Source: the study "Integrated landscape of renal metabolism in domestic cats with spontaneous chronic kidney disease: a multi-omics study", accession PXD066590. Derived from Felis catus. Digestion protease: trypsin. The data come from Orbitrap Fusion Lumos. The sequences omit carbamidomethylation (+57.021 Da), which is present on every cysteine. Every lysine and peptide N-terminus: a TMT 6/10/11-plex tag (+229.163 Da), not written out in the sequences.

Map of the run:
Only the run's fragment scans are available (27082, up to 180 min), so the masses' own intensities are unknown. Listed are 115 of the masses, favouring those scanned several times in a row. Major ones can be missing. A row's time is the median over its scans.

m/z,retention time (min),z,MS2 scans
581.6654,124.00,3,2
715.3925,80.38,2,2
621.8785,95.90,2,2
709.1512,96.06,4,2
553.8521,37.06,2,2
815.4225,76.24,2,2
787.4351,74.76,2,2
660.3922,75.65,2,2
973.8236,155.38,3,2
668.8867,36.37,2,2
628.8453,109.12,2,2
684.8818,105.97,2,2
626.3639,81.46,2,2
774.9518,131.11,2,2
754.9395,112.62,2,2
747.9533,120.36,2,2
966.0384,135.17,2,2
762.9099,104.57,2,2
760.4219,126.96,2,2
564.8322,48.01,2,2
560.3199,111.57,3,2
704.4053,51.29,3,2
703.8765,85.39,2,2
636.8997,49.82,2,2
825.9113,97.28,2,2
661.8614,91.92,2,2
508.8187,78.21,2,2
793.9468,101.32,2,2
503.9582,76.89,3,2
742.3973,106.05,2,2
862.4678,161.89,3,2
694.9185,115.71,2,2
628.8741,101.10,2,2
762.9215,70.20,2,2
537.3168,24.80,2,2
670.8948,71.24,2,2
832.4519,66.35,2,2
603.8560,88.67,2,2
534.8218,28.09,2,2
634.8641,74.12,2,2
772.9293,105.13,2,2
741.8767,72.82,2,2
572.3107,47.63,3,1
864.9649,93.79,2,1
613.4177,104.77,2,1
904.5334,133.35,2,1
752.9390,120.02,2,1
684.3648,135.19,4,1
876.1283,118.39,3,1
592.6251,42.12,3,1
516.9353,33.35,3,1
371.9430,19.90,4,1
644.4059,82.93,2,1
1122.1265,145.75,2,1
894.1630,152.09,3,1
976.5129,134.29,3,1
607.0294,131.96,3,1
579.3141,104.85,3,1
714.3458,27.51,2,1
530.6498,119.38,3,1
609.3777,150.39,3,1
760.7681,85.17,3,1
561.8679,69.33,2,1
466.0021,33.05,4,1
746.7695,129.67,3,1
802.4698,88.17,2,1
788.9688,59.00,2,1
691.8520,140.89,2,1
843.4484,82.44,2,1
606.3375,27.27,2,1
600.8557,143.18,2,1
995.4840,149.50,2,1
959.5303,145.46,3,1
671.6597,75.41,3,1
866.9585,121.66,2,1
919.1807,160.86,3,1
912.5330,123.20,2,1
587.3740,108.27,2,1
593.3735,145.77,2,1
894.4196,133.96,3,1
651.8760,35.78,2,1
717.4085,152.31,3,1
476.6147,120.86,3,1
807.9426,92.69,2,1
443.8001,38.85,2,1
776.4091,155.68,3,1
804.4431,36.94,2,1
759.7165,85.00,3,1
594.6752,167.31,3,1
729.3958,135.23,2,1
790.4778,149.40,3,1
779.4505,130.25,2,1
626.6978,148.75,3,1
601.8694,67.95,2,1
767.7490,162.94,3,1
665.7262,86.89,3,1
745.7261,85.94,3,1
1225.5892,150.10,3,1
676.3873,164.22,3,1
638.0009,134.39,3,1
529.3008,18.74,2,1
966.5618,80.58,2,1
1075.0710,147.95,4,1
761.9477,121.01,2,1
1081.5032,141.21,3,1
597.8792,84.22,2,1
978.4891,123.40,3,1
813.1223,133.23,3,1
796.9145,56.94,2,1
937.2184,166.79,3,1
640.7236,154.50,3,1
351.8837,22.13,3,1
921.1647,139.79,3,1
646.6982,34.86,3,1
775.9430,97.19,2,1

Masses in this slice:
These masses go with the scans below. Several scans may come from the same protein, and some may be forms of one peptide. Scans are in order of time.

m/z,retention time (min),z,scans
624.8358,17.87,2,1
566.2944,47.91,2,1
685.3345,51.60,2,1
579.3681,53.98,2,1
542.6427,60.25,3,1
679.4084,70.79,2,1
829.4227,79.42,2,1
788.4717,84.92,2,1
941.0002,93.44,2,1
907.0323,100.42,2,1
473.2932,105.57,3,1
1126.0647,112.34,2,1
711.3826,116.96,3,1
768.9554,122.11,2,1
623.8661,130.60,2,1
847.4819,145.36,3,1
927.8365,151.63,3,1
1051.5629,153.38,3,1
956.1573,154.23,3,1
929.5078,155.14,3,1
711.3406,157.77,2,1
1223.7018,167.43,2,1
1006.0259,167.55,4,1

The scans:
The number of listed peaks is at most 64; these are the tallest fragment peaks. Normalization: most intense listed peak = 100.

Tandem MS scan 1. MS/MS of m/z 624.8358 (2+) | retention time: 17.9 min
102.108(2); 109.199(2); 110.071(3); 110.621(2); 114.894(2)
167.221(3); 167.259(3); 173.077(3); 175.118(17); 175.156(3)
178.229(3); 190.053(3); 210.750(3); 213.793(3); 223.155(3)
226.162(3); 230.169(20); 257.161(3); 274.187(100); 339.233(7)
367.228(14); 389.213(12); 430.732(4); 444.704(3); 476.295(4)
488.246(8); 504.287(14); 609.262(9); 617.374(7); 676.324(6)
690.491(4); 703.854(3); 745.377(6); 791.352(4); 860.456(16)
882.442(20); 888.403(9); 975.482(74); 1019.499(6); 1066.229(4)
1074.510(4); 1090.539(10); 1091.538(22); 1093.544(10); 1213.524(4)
Explained peaks: 110.071: H immonium, 175.118: y1, 230.169: intact tag, 257.161: y2-NH3, 274.187: y2, 339.233: a1, 367.228: b1, 389.213: y3, 430.732: b5++, 476.295: a2, 488.246: b6++, 504.287: b2, 617.374: b3, 745.377: y6, 860.456: b5, 882.442: y7, 975.482: b6
Rank 1: HHLQDDVR, 99%
Protein: Prostaglandin E synthase 2 (PTGES2, A0ABI7YMA4)

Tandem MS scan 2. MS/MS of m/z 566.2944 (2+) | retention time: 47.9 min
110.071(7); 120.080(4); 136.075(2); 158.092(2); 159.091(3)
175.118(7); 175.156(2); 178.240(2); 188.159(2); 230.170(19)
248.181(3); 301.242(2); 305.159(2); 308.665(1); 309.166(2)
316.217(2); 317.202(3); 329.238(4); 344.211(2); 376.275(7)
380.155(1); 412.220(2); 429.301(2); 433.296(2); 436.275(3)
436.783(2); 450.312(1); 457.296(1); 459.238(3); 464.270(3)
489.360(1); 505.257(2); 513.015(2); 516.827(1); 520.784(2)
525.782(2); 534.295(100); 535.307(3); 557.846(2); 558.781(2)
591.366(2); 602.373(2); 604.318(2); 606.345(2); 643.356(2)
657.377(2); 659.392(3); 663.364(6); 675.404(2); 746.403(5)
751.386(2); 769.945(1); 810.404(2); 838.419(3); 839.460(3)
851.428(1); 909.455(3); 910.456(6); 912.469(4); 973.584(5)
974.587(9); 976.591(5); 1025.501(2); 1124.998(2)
Explained peaks: 120.080: F immonium, 158.092: y1-NH3, 175.118: y1, 230.170: intact tag, 305.159: y2-NH3, 317.202: b1, 436.275: a2, 464.270: b2, 534.295: precursor-CH4SO++, 535.307: b3, 604.318: y6-CH4SO, 606.345: b4, 663.364: b5, 746.403: b6-CH4SO, 751.386: y7-CH4SO, 810.404: b6
Rank 1: SFAAGM(+15.99)FR, 90%
Protein: Very long-chain specific acyl-CoA dehydrogenase, mitochondrial (ACADVL, A0ABI7XMS7)

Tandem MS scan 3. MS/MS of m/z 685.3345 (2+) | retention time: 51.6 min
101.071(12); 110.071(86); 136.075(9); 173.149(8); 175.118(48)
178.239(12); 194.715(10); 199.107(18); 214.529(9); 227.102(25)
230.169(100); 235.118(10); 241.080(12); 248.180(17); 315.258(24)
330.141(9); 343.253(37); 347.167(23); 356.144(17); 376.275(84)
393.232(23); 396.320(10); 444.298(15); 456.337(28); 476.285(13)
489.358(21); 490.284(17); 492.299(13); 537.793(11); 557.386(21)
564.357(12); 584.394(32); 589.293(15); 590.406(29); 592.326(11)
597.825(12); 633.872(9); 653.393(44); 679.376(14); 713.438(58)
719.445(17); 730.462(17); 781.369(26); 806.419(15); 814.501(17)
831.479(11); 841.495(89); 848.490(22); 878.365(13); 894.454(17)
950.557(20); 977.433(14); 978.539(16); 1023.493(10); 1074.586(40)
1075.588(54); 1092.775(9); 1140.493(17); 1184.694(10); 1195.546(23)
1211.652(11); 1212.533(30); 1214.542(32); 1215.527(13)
Explained peaks: 136.075: Y immonium, 175.118: y1, 230.169: intact tag, 330.141: y3-NH3, 347.167: y3, 393.232: b1, 492.299: b2, 589.293: y5, 781.369: b4, 878.365: y7, 894.454: b5, 977.433: y8, 1023.493: b6, 1195.546: b8
Rank 1: YVCELEGDR, 99%
Protein: Nicotinamide N-methyltransferase (NNMT, A0ABI7ZDY4)
Likely co-fragmented peptide: LIQEQHPEEETIK/3 at m/z 684.72, with 376.275: y1, 456.337: b2, 489.358: y2, 584.394: b3, 590.406: y3, 713.438: b4, 719.445: y4, 841.495: b5, 848.490: y5, 1074.586: y7

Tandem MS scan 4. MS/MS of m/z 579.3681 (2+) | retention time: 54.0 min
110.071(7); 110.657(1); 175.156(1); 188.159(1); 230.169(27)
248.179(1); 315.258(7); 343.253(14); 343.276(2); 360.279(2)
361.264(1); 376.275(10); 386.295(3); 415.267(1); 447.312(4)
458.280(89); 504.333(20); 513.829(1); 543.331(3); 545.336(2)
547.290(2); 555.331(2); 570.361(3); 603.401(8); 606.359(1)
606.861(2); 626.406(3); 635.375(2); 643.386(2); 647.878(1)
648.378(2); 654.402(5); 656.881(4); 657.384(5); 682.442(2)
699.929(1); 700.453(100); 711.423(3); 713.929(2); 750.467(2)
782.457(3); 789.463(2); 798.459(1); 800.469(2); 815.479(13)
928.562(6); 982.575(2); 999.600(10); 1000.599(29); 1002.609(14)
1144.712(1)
Explained peaks: 230.169: intact tag, 315.258: a1, 343.253: b1, 376.275: y1, 447.312: y2, 458.280: b2, 504.333: y3, 555.331: b3, 570.361: precursor-H2O++, 603.401: y4, 626.406: a4, 654.402: b4, 700.453: y5, 711.423: b5, 782.457: b6, 798.459: y6-NH3, 815.479: y6
Rank 1: LDPVGAK, 99%
Protein: GrpE protein homolog (GRPEL1, A0ABI7ZW97)

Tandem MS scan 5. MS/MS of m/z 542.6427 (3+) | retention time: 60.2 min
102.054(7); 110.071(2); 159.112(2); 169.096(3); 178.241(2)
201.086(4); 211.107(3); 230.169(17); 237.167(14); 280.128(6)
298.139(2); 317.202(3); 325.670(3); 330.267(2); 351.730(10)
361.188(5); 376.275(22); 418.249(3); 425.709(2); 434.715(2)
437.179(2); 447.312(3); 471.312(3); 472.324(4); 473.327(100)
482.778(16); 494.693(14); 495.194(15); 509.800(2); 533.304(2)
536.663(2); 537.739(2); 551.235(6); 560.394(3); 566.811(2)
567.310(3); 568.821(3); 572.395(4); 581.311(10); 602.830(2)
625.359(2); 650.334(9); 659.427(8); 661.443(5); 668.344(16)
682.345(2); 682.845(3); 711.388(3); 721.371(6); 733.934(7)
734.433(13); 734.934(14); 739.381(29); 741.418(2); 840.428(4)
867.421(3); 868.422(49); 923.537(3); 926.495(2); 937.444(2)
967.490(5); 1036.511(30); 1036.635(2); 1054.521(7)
Explained peaks: 102.054: E immonium, 201.086: int. AE, 230.169: intact tag, 237.167: y2++, 317.202: b1, 376.275: y1, 418.249: b2, 473.327: y2, 572.395: y3, 581.311: b3, 650.334: b4-H2O, 659.427: y4, 668.344: b4, 711.388: a5, 721.371: b5-H2O, 739.381: b5, 840.428: a6, 868.422: b6, 967.490: b7, 1036.511: b8-H2O, 1054.521: b8
Rank 1: STYSAEVSVPK, 99%
Protein: Leukotriene A(4) hydrolase (LTA4H, A0ABI7XWI5)

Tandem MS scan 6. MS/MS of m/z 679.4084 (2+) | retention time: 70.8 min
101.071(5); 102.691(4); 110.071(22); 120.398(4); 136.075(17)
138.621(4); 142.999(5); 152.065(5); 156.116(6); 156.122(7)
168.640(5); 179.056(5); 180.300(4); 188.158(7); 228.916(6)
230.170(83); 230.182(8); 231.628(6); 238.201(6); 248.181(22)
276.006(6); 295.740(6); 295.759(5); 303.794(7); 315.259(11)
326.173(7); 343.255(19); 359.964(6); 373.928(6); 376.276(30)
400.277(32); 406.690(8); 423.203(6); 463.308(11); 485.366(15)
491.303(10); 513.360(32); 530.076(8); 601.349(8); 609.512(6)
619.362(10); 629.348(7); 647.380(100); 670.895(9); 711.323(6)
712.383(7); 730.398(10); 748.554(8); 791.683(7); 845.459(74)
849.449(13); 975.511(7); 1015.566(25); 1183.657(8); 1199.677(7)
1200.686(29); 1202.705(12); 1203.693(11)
Explained peaks: 230.170: intact tag, 315.259: a1, 343.255: b1, 376.276: y1, 400.277: b2, 485.366: a3, 513.360: b3, 601.349: y3-H2O, 619.362: y3, 670.895: precursor-NH3++, 730.398: y4-H2O, 845.459: y5, 1015.566: y7
Rank 1: LGLPEENK, 90%
Protein: Chloride channel CLIC-like protein 1 (CLCC1, A0ABI7ZH99)

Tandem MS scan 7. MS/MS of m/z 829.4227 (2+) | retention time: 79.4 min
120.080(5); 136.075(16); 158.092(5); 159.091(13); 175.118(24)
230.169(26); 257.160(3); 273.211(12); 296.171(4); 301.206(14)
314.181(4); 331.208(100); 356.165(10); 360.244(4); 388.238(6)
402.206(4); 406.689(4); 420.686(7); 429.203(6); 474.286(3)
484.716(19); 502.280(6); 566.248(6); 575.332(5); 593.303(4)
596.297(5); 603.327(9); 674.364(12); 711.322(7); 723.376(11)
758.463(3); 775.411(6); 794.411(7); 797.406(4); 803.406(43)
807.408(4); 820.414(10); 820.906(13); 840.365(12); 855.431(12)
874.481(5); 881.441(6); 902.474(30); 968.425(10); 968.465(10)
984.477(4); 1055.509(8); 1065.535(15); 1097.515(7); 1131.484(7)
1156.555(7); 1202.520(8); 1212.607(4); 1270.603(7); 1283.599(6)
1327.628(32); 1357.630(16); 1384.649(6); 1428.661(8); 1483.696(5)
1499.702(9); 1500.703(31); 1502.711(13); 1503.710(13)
Explained peaks: 120.080: F immonium, 136.075: Y immonium, 158.092: y1-NH3, 175.118: y1, 230.169: intact tag, 257.160: y2-NH3, 273.211: a1, 301.206: b1, 314.181: y3-NH3, 331.208: y3, 360.244: a2, 388.238: b2, 429.203: y4-NH3, 474.286: a3, 502.280: b3, 575.332: a4, 593.303: y5, 603.327: b4, 674.364: b5, 775.411: a6, 803.406: b6, 820.414: precursor-H2O++, 820.906: precursor-NH3++, 855.431: y7, 874.481: a7, 902.474: b7, 984.477: y8, 1055.509: y9, 1065.535: b8, 1156.555: y10, 1212.607: b9, 1270.603: y11, 1327.628: b10, 1357.630: y12, 1384.649: b11
Rank 1: ASNTAEVYFDGVR, 99%
Protein: Very long-chain specific acyl-CoA dehydrogenase, mitochondrial (ACADVL, A0ABI7XMS7)

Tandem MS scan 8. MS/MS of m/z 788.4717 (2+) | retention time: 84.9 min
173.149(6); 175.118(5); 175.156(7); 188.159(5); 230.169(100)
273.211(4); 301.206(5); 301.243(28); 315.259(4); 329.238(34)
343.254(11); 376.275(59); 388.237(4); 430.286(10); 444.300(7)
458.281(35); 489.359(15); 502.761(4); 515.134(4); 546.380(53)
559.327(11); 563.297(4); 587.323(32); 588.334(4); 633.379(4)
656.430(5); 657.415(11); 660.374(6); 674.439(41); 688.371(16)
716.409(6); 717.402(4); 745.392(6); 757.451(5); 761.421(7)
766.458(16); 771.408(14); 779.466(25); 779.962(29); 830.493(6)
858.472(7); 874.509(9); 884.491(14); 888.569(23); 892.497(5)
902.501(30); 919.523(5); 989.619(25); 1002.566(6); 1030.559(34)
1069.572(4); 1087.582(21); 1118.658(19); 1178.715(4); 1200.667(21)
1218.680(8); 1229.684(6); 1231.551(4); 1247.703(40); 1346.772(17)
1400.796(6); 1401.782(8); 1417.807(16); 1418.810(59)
Explained peaks: 230.169: intact tag, 301.243: a1, 329.238: b1, 376.275: y1, 430.286: a2, 458.281: b2, 489.359: y2, 546.380: y3, 559.327: a3, 587.323: b3, 656.430: y4-H2O, 657.415: y4-NH3, 660.374: a4, 674.439: y4, 688.371: b4, 771.408: b5-H2O, 779.466: precursor-H2O++, 779.962: precursor-NH3++, 874.509: a6, 884.491: b6-H2O, 888.569: y6, 902.501: b6, 989.619: y7, 1002.566: a7, 1030.559: b7, 1069.572: b8-H2O, 1087.582: b8, 1118.658: y8, 1200.667: b9, 1229.684: y9-H2O, 1247.703: y9
Rank 1: VEETTIQGLK, 99%
Protein: Very long-chain specific acyl-CoA dehydrogenase, mitochondrial (ACADVL, A0ABI7XMS7)

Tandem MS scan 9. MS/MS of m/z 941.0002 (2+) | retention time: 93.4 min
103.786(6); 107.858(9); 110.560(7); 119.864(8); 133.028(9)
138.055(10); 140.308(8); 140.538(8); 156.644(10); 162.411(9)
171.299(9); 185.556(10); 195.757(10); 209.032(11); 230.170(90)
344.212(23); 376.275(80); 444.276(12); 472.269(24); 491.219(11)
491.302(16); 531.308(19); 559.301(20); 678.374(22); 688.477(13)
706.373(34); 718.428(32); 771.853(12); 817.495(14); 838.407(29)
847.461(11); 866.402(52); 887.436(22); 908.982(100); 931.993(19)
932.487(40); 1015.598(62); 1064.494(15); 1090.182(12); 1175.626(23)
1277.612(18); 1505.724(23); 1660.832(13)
Explained peaks: 230.170: intact tag, 344.212: b1, 376.275: y1, 444.276: a2, 472.269: b2, 491.302: y2, 531.308: a3, 559.301: b3, 678.374: a4, 706.373: b4, 718.428: y4, 817.495: y5, 838.407: a5, 866.402: b5, 931.993: precursor-H2O++, 932.487: precursor-NH3++, 1015.598: y7, 1064.494: b7, 1175.626: y8, 1277.612: b9, 1505.724: b11
Rank 1: NQSFCPTVNLDK, 99%
Protein: Large ribosomal subunit protein uL15 (RPL27A, A0ABI7XEA1)

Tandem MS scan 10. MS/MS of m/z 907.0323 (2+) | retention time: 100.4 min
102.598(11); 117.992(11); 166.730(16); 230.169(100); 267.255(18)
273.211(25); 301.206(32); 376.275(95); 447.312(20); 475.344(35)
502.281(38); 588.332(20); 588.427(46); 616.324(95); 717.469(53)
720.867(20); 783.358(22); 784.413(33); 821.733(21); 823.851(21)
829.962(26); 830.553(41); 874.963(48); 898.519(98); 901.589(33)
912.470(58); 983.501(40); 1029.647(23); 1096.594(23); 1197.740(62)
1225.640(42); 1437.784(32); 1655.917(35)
Explained peaks: 230.169: intact tag, 273.211: a1, 301.206: b1, 376.275: y1, 475.344: y2, 502.281: b3, 588.332: a4, 588.427: y3, 616.324: b4, 717.469: y4, 784.413: b6, 830.553: y5, 898.519: precursor-NH3++, 901.589: y6, 912.470: b7, 983.501: b8, 1029.647: y7, 1096.594: b9, 1197.740: y9, 1225.640: b10, 1437.784: b12
Rank 1: ASNNPAQAIEIVK, 99%
Protein: Small ribosomal subunit protein mS39 (PTCD3, A0ABI7VZY3)

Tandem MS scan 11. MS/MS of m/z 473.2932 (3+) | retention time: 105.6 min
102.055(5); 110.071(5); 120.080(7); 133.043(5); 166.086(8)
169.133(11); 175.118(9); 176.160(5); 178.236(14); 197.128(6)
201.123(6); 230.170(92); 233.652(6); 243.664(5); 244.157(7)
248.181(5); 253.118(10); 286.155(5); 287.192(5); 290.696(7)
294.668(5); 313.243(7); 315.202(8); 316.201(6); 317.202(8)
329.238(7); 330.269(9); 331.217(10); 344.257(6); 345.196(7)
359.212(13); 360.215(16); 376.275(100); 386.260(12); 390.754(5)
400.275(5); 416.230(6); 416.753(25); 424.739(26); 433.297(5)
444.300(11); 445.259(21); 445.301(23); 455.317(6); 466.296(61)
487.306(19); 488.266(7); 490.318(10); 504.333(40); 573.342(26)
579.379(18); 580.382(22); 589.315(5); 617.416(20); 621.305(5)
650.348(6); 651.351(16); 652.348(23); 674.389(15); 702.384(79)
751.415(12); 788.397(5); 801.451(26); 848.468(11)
Explained peaks: 102.055: E immonium, 230.170: intact tag, 244.157: y2-NH3++, 331.217: b1, 376.275: y1, 444.300: b2, 487.306: y2-NH3, 504.333: y2, 573.342: b3, 617.416: y3, 674.389: a4, 702.384: b4, 801.451: b5
Rank 1: TIEEVLQK, 99%
Protein: Pitrilysin metalloproteinase 1 (PITRM1, A0ABI7Z466)

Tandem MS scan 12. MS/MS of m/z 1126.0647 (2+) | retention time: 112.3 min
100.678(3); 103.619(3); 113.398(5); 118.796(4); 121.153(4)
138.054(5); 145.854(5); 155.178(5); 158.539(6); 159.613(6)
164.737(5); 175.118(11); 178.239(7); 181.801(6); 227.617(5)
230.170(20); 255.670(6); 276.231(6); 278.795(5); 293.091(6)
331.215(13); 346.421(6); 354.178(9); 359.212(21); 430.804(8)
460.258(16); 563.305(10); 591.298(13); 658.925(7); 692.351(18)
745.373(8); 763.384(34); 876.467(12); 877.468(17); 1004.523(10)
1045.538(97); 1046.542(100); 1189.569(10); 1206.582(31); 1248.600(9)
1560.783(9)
Explained peaks: 175.118: y1, 230.170: intact tag, 331.215: a1, 354.178: int. PQQ, 359.212: b1, 460.258: b2, 563.305: a3, 591.298: b3, 692.351: b4, 745.373: b5-H2O, 763.384: b5, 876.467: b6, 1004.523: b7, 1045.538: y8, 1046.542: y8 iso1, 1206.582: b9
Rank 1: ETMTALQSDPQQQELFR, 99%
Protein: Very long-chain specific acyl-CoA dehydrogenase, mitochondrial (ACADVL, A0ABI7XMS7)

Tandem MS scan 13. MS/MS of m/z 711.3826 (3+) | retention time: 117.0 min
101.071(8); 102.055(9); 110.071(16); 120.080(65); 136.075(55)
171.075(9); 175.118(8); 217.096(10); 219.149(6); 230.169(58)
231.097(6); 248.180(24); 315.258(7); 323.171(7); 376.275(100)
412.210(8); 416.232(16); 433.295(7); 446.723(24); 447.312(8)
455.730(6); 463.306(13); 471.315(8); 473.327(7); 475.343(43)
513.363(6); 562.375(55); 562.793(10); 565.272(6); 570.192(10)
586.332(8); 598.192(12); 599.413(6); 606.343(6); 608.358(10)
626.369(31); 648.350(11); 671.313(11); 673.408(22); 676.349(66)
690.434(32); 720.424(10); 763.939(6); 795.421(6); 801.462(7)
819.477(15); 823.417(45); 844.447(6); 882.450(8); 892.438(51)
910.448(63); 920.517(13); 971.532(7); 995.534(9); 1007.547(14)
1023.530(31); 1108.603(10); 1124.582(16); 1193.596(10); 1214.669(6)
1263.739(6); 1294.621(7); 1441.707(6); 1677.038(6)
Explained peaks: 101.071: Q immonium, 102.055: E immonium, 120.080: F immonium, 136.075: Y immonium, 230.169: intact tag, 231.097: int. TE, 376.275: y1, 416.232: b2, 475.343: y2, 562.375: y3, 648.350: a4, 673.408: y4-NH3, 676.349: b4, 690.434: y4, 795.421: a5, 801.462: y5-H2O, 819.477: y5, 823.417: b5, 882.450: a6, 892.438: b6-H2O, 910.448: b6, 920.517: y6, 995.534: a7, 1007.547: y7, 1023.530: b7, 1108.603: y8, 1124.582: b8, 1193.596: b9-H2O, 1441.707: b11
Rank 1: EGPYFSLTSTEQSVK via the M+1 peak, 99%
Protein: Nidogen 2 (NID2, A0ABI7WFQ2)

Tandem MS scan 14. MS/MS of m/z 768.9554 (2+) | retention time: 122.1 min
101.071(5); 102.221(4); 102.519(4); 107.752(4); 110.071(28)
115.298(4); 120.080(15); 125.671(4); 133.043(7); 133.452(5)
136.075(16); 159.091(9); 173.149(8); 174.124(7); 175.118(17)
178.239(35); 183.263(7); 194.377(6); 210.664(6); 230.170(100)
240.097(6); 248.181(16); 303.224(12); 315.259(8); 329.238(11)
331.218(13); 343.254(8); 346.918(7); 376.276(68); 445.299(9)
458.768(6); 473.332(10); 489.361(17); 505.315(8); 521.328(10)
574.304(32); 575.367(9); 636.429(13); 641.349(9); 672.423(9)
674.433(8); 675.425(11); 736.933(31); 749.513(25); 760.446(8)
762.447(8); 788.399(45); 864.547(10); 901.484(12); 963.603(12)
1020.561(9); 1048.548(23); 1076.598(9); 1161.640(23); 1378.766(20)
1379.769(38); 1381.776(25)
Explained peaks: 101.071: Q immonium, 120.080: F immonium, 230.170: intact tag, 303.224: a1, 331.218: b1, 376.276: y1, 489.361: y2, 574.304: b3, 636.429: y3, 749.513: y4, 760.446: precursor-NH3++, 788.399: b5, 864.547: y5, 901.484: b6, 963.603: y6, 1020.561: a7, 1048.548: b7, 1161.640: b8
Rank 1: TQDVDLFIK, 99%
Protein: O-phosphoseryl-tRNA(Sec) selenium transferase (SEPSECS, A0ABI7Z5S2)

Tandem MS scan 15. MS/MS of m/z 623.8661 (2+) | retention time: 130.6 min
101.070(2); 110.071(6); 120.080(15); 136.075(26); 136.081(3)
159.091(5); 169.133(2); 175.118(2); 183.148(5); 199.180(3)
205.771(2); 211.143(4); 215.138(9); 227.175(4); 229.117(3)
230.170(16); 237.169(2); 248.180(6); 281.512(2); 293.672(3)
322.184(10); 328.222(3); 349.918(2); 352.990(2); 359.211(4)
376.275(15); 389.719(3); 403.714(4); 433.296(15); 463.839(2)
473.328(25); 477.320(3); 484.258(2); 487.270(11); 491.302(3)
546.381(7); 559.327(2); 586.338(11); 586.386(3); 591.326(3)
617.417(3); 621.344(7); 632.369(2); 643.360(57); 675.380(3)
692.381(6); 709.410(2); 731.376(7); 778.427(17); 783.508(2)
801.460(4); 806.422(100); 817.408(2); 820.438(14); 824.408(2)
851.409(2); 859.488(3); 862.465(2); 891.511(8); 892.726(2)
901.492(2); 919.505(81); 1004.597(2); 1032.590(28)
Explained peaks: 230.170: intact tag, 376.275: y1, 473.328: y2, 643.360: b5, 859.488: y6
Rank 1: ASGTPMPK, 35%
Protein: Ig-like domain-containing protein (CILP2, A0ABI8AF08), if the peptide is right

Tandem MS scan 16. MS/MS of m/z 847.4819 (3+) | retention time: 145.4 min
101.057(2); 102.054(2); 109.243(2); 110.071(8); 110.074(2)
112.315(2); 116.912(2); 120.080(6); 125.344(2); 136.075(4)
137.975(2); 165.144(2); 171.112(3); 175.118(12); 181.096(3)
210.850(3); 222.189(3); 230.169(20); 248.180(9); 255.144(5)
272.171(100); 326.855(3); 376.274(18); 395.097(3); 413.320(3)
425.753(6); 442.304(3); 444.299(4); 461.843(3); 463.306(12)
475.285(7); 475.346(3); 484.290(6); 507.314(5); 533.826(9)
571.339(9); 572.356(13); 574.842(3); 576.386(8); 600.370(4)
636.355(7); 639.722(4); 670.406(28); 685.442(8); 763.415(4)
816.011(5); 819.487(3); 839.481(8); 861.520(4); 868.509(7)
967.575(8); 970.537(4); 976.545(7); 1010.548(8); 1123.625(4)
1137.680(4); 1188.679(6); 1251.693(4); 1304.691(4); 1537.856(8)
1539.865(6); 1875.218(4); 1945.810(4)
Explained peaks: 230.169: intact tag, 376.274: y1, 463.306: y2, 571.339: b3, 576.386: y3, 670.406: b4, 861.520: y6, 868.509: b6, 967.575: b7, 976.545: y7, 1137.680: b9, 1304.691: y11
Rank 1: QNVVPTVVAVGGDVDADVLSK, 99%
Protein: VWFA domain-containing protein (COL6A2, A0ABI8AFK9)

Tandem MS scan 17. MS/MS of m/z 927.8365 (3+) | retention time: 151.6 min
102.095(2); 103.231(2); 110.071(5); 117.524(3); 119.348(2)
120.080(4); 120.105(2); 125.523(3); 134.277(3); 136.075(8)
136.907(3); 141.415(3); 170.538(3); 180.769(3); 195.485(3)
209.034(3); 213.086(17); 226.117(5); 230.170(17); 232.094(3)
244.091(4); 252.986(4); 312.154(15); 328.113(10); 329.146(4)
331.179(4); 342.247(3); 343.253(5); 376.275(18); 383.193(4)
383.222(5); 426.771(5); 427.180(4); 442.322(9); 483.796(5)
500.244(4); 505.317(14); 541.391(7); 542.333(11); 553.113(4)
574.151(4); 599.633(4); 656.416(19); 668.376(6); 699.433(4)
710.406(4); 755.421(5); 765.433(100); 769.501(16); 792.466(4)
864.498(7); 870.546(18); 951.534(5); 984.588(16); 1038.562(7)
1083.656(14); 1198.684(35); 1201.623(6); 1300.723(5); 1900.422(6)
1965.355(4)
Explained peaks: 136.075: Y immonium, 213.086: int. DP, 230.170: intact tag, 312.154: int. VDP, 328.113: int. DPD, 329.146: int. NVD, 343.253: b1, 376.275: y1, 383.193: int. PDVA, 383.222: y4++, 427.180: int. VDPD, 442.322: b2, 505.317: y2, 541.391: b3, 656.416: b4, 668.376: y3, 765.433: y4, 769.501: b5, 864.498: y5, 870.546: b6, 951.534: y6, 984.588: b7, 1038.562: y7, 1083.656: b8, 1198.684: b9, 1201.623: y8
Rank 1: LVVDLTNVDPDVAYSSVPYEK, 99%
Protein: Leukotriene A(4) hydrolase (LTA4H, A0ABI7XWI5)

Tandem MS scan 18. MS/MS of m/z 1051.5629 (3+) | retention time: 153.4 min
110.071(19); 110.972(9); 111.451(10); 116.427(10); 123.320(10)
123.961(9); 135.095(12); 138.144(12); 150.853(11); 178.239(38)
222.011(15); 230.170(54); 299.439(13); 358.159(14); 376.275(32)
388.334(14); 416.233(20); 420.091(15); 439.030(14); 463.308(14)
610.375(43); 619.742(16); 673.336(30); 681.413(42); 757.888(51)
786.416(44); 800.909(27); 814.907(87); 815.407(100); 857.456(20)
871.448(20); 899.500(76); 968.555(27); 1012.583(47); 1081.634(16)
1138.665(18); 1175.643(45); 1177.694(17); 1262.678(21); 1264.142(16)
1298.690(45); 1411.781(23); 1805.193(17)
Explained peaks: 110.071: H immonium, 230.170: intact tag, 376.275: y1, 416.233: b2, 463.308: y2, 610.375: y3, 673.336: b4, 681.413: y4, 757.888: b11++, 786.416: b5, 814.907: b12++, 815.407: b12++ iso1, 871.448: b13++, 899.500: b6, 968.555: y7, 1012.583: b7, 1081.634: y8, 1138.665: y9, 1175.643: b8, 1262.678: b9, 1298.690: y10, 1411.781: y11
Rank 1: ADQELLLYSHDNIICGITSVAFSK, 99%
Protein: G protein subunit beta 4 (GNB4, A0ABI7Z5G8)

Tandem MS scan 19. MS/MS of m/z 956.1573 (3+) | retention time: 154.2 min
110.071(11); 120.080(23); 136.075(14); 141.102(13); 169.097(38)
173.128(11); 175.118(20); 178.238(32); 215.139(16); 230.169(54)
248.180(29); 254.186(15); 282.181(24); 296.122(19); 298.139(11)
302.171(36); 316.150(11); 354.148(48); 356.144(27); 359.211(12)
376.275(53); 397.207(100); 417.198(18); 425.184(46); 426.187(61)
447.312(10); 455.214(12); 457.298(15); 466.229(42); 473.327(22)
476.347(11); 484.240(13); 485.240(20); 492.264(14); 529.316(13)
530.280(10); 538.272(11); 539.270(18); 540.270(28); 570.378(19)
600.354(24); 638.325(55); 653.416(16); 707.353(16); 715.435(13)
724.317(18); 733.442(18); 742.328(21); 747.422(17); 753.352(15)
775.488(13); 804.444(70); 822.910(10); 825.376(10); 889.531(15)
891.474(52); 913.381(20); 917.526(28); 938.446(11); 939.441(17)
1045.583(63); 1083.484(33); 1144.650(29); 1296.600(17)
Explained peaks: 120.080: F immonium, 136.075: Y immonium, 175.118: y1, 230.169: intact tag, 359.211: b1, 484.240: int. PSELG, 529.316: b3, 600.354: b4, 638.325: y5, 747.422: b5, 753.352: y6, 804.444: b6, 889.531: a7, 913.381: y7, 917.526: b7, 1045.583: b8, 1083.484: y9, 1144.650: b9, 1296.600: y12
Rank 1: ELGAFGLQVPSELGGVGLCN(+0.98)TQYAR, 98%
Protein: Very long-chain specific acyl-CoA dehydrogenase, mitochondrial (ACADVL, A0ABI7XMS7)

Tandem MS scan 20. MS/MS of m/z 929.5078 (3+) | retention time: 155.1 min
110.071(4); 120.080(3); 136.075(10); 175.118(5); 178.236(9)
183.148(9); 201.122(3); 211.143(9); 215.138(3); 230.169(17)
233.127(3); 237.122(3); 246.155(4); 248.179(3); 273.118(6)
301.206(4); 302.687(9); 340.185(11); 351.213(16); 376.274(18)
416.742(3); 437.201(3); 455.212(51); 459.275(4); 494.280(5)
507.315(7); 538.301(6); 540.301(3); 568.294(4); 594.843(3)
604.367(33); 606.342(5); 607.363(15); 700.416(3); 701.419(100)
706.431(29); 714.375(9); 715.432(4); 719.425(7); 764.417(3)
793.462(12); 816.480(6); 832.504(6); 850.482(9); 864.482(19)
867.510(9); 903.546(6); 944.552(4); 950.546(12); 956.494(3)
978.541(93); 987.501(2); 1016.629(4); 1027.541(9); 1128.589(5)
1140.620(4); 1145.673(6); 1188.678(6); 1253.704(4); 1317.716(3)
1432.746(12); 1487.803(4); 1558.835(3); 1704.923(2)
Explained peaks: 136.075: Y immonium, 183.148: int. PL-CO, 211.143: int. PL, 215.138: int. IT, 230.169: intact tag, 273.118: int. SGQ, 302.687: y3++, 340.185: int. PLE, 351.213: y4++, 376.274: y1, 455.212: int. PLED, 494.280: b2, 507.315: y2, 568.294: int. PLEDI, 604.367: y3, 607.363: b3, 701.419: y4, 706.431: b4, 793.462: b5, 850.482: b6, 864.482: y5, 950.546: a7, 978.541: b7, 1027.541: y6, 1128.589: y7, 1188.678: b9, 1317.716: b10, 1432.746: b11
Rank 1: TYLVSGQPLEDIITYYPPMK, 99%
Protein: Prostaglandin E synthase 2 (PTGES2, A0ABI7YMA4)

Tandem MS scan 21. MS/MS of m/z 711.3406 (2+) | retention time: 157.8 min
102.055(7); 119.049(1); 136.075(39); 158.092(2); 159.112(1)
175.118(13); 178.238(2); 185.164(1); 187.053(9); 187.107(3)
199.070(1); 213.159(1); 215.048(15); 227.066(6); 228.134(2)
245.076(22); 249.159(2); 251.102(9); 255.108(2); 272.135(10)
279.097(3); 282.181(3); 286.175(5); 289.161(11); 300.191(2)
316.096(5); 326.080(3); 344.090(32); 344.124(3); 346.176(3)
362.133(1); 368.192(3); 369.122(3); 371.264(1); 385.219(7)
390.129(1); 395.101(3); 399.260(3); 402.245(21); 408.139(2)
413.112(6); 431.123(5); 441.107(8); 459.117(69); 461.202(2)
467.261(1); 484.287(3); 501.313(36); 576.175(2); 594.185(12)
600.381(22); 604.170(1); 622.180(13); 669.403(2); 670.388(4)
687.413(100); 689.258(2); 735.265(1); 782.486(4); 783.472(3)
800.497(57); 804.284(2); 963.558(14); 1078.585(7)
Explained peaks: nothing assigned
Rank 1: unassigned

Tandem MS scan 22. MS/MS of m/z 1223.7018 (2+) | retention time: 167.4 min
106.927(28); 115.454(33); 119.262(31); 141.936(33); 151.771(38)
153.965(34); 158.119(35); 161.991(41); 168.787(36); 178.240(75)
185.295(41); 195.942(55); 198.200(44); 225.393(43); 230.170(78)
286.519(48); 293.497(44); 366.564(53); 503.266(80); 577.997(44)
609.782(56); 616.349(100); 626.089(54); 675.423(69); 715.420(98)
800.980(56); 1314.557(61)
Explained peaks: 230.170: intact tag, 503.266: b3, 616.349: b4, 675.423: y4, 715.420: b5
Rank 1: SGELVVQALEQFAAVVEAK, 60%
Protein: Very long-chain specific acyl-CoA dehydrogenase, mitochondrial (ACADVL, A0ABI7XMS7), if the peptide is right

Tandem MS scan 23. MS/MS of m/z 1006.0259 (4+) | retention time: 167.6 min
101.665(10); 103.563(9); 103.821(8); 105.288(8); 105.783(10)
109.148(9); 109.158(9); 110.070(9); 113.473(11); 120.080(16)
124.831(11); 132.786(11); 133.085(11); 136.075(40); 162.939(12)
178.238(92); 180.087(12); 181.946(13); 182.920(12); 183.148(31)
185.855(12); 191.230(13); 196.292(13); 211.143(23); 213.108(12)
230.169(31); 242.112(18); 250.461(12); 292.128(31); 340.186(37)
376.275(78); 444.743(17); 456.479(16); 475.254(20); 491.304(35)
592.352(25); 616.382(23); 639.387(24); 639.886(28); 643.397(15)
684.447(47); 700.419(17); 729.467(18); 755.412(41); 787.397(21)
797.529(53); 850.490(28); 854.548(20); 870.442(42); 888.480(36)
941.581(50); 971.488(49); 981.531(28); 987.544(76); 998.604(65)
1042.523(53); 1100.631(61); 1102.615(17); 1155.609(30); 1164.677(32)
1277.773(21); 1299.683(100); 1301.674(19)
Explained peaks: 120.080: F immonium, 136.075: Y immonium, 230.169: intact tag, 242.112: int. SGP, 376.275: y1, 491.304: y2, 592.352: y3, 684.447: b4, 755.412: y4, 797.529: b5, 854.548: b6, 870.442: y5, 941.581: b7, 971.488: y6, 998.604: b8, 1042.523: y7, 1155.609: y8, 1164.677: b10-H2O, 1277.773: b11-H2O
Rank 1: LLIDIGSGPSIYQLLSACESFEEIIATDYTDK via the M+1 peak, 90%
Protein: Nicotinamide N-methyltransferase (NNMT, A0ABI7ZDY4)

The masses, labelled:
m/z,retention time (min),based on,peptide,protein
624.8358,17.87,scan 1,HHLQDDVR,PTGES2
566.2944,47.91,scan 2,SFAAGM(+15.99)FR,ACADVL
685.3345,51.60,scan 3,YVCELEGDR,NNMT
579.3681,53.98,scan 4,LDPVGAK,GRPEL1
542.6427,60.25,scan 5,STYSAEVSVPK,LTA4H
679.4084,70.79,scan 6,LGLPEENK,CLCC1
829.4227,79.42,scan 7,ASNTAEVYFDGVR,ACADVL
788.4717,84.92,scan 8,VEETTIQGLK,ACADVL
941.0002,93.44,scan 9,NQSFCPTVNLDK,RPL27A
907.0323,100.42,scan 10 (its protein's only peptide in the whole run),ASNNPAQAIEIVK,PTCD3 (rests on one peptide)
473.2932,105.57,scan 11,TIEEVLQK,PITRM1
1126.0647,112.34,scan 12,ETMTALQSDPQQQELFR,ACADVL
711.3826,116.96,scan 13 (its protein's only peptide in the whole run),EGPYFSLTSTEQSVK via the M+1 peak,NID2 (rests on one peptide)
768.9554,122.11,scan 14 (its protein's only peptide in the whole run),TQDVDLFIK,SEPSECS (rests on one peptide)
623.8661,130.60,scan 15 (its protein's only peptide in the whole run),ASGTPMPK (only a guess),"CILP2, if the peptide is right (rests on one peptide)"
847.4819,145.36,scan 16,QNVVPTVVAVGGDVDADVLSK,COL6A2
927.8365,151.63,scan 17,LVVDLTNVDPDVAYSSVPYEK,LTA4H
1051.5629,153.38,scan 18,ADQELLLYSHDNIICGITSVAFSK,GNB4
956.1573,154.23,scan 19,ELGAFGLQVPSELGGVGLCN(+0.98)TQYAR,ACADVL
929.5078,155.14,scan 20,TYLVSGQPLEDIITYYPPMK,PTGES2
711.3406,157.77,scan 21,unlabelled,-
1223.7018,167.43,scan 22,SGELVVQALEQFAAVVEAK (uncertain),"ACADVL, if the peptide is right"
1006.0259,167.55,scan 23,LLIDIGSGPSIYQLLSACESFEEIIATDYTDK via the M+1 peak,NNMT

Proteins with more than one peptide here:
- Scans 1 and 20: 2 peptides of Prostaglandin E synthase 2 (PTGES2, A0ABI7YMA4). These scans cover residues 171-190 and 294-301 of its 372 residues.
- Scans 2, 7, 8, 12 and 19: 5 peptides of Very long-chain specific acyl-CoA dehydrogenase, mitochondrial (ACADVL, A0ABI7XMS7). These scans cover residues 72-79, 128-162, 304-316 and 616-632 of its 655 residues. Scan 22 may belong here too.
- Scans 3 and 23: 2 peptides of Nicotinamide N-methyltransferase (NNMT, A0ABI7ZDY4). These scans cover residues 57-88 and 112-120 of its 263 residues.
- Scans 5 and 17: 2 peptides of Leukotriene A(4) hydrolase (LTA4H, A0ABI7XWI5). These scans cover residues 155-165 and 366-386 of its 619 residues.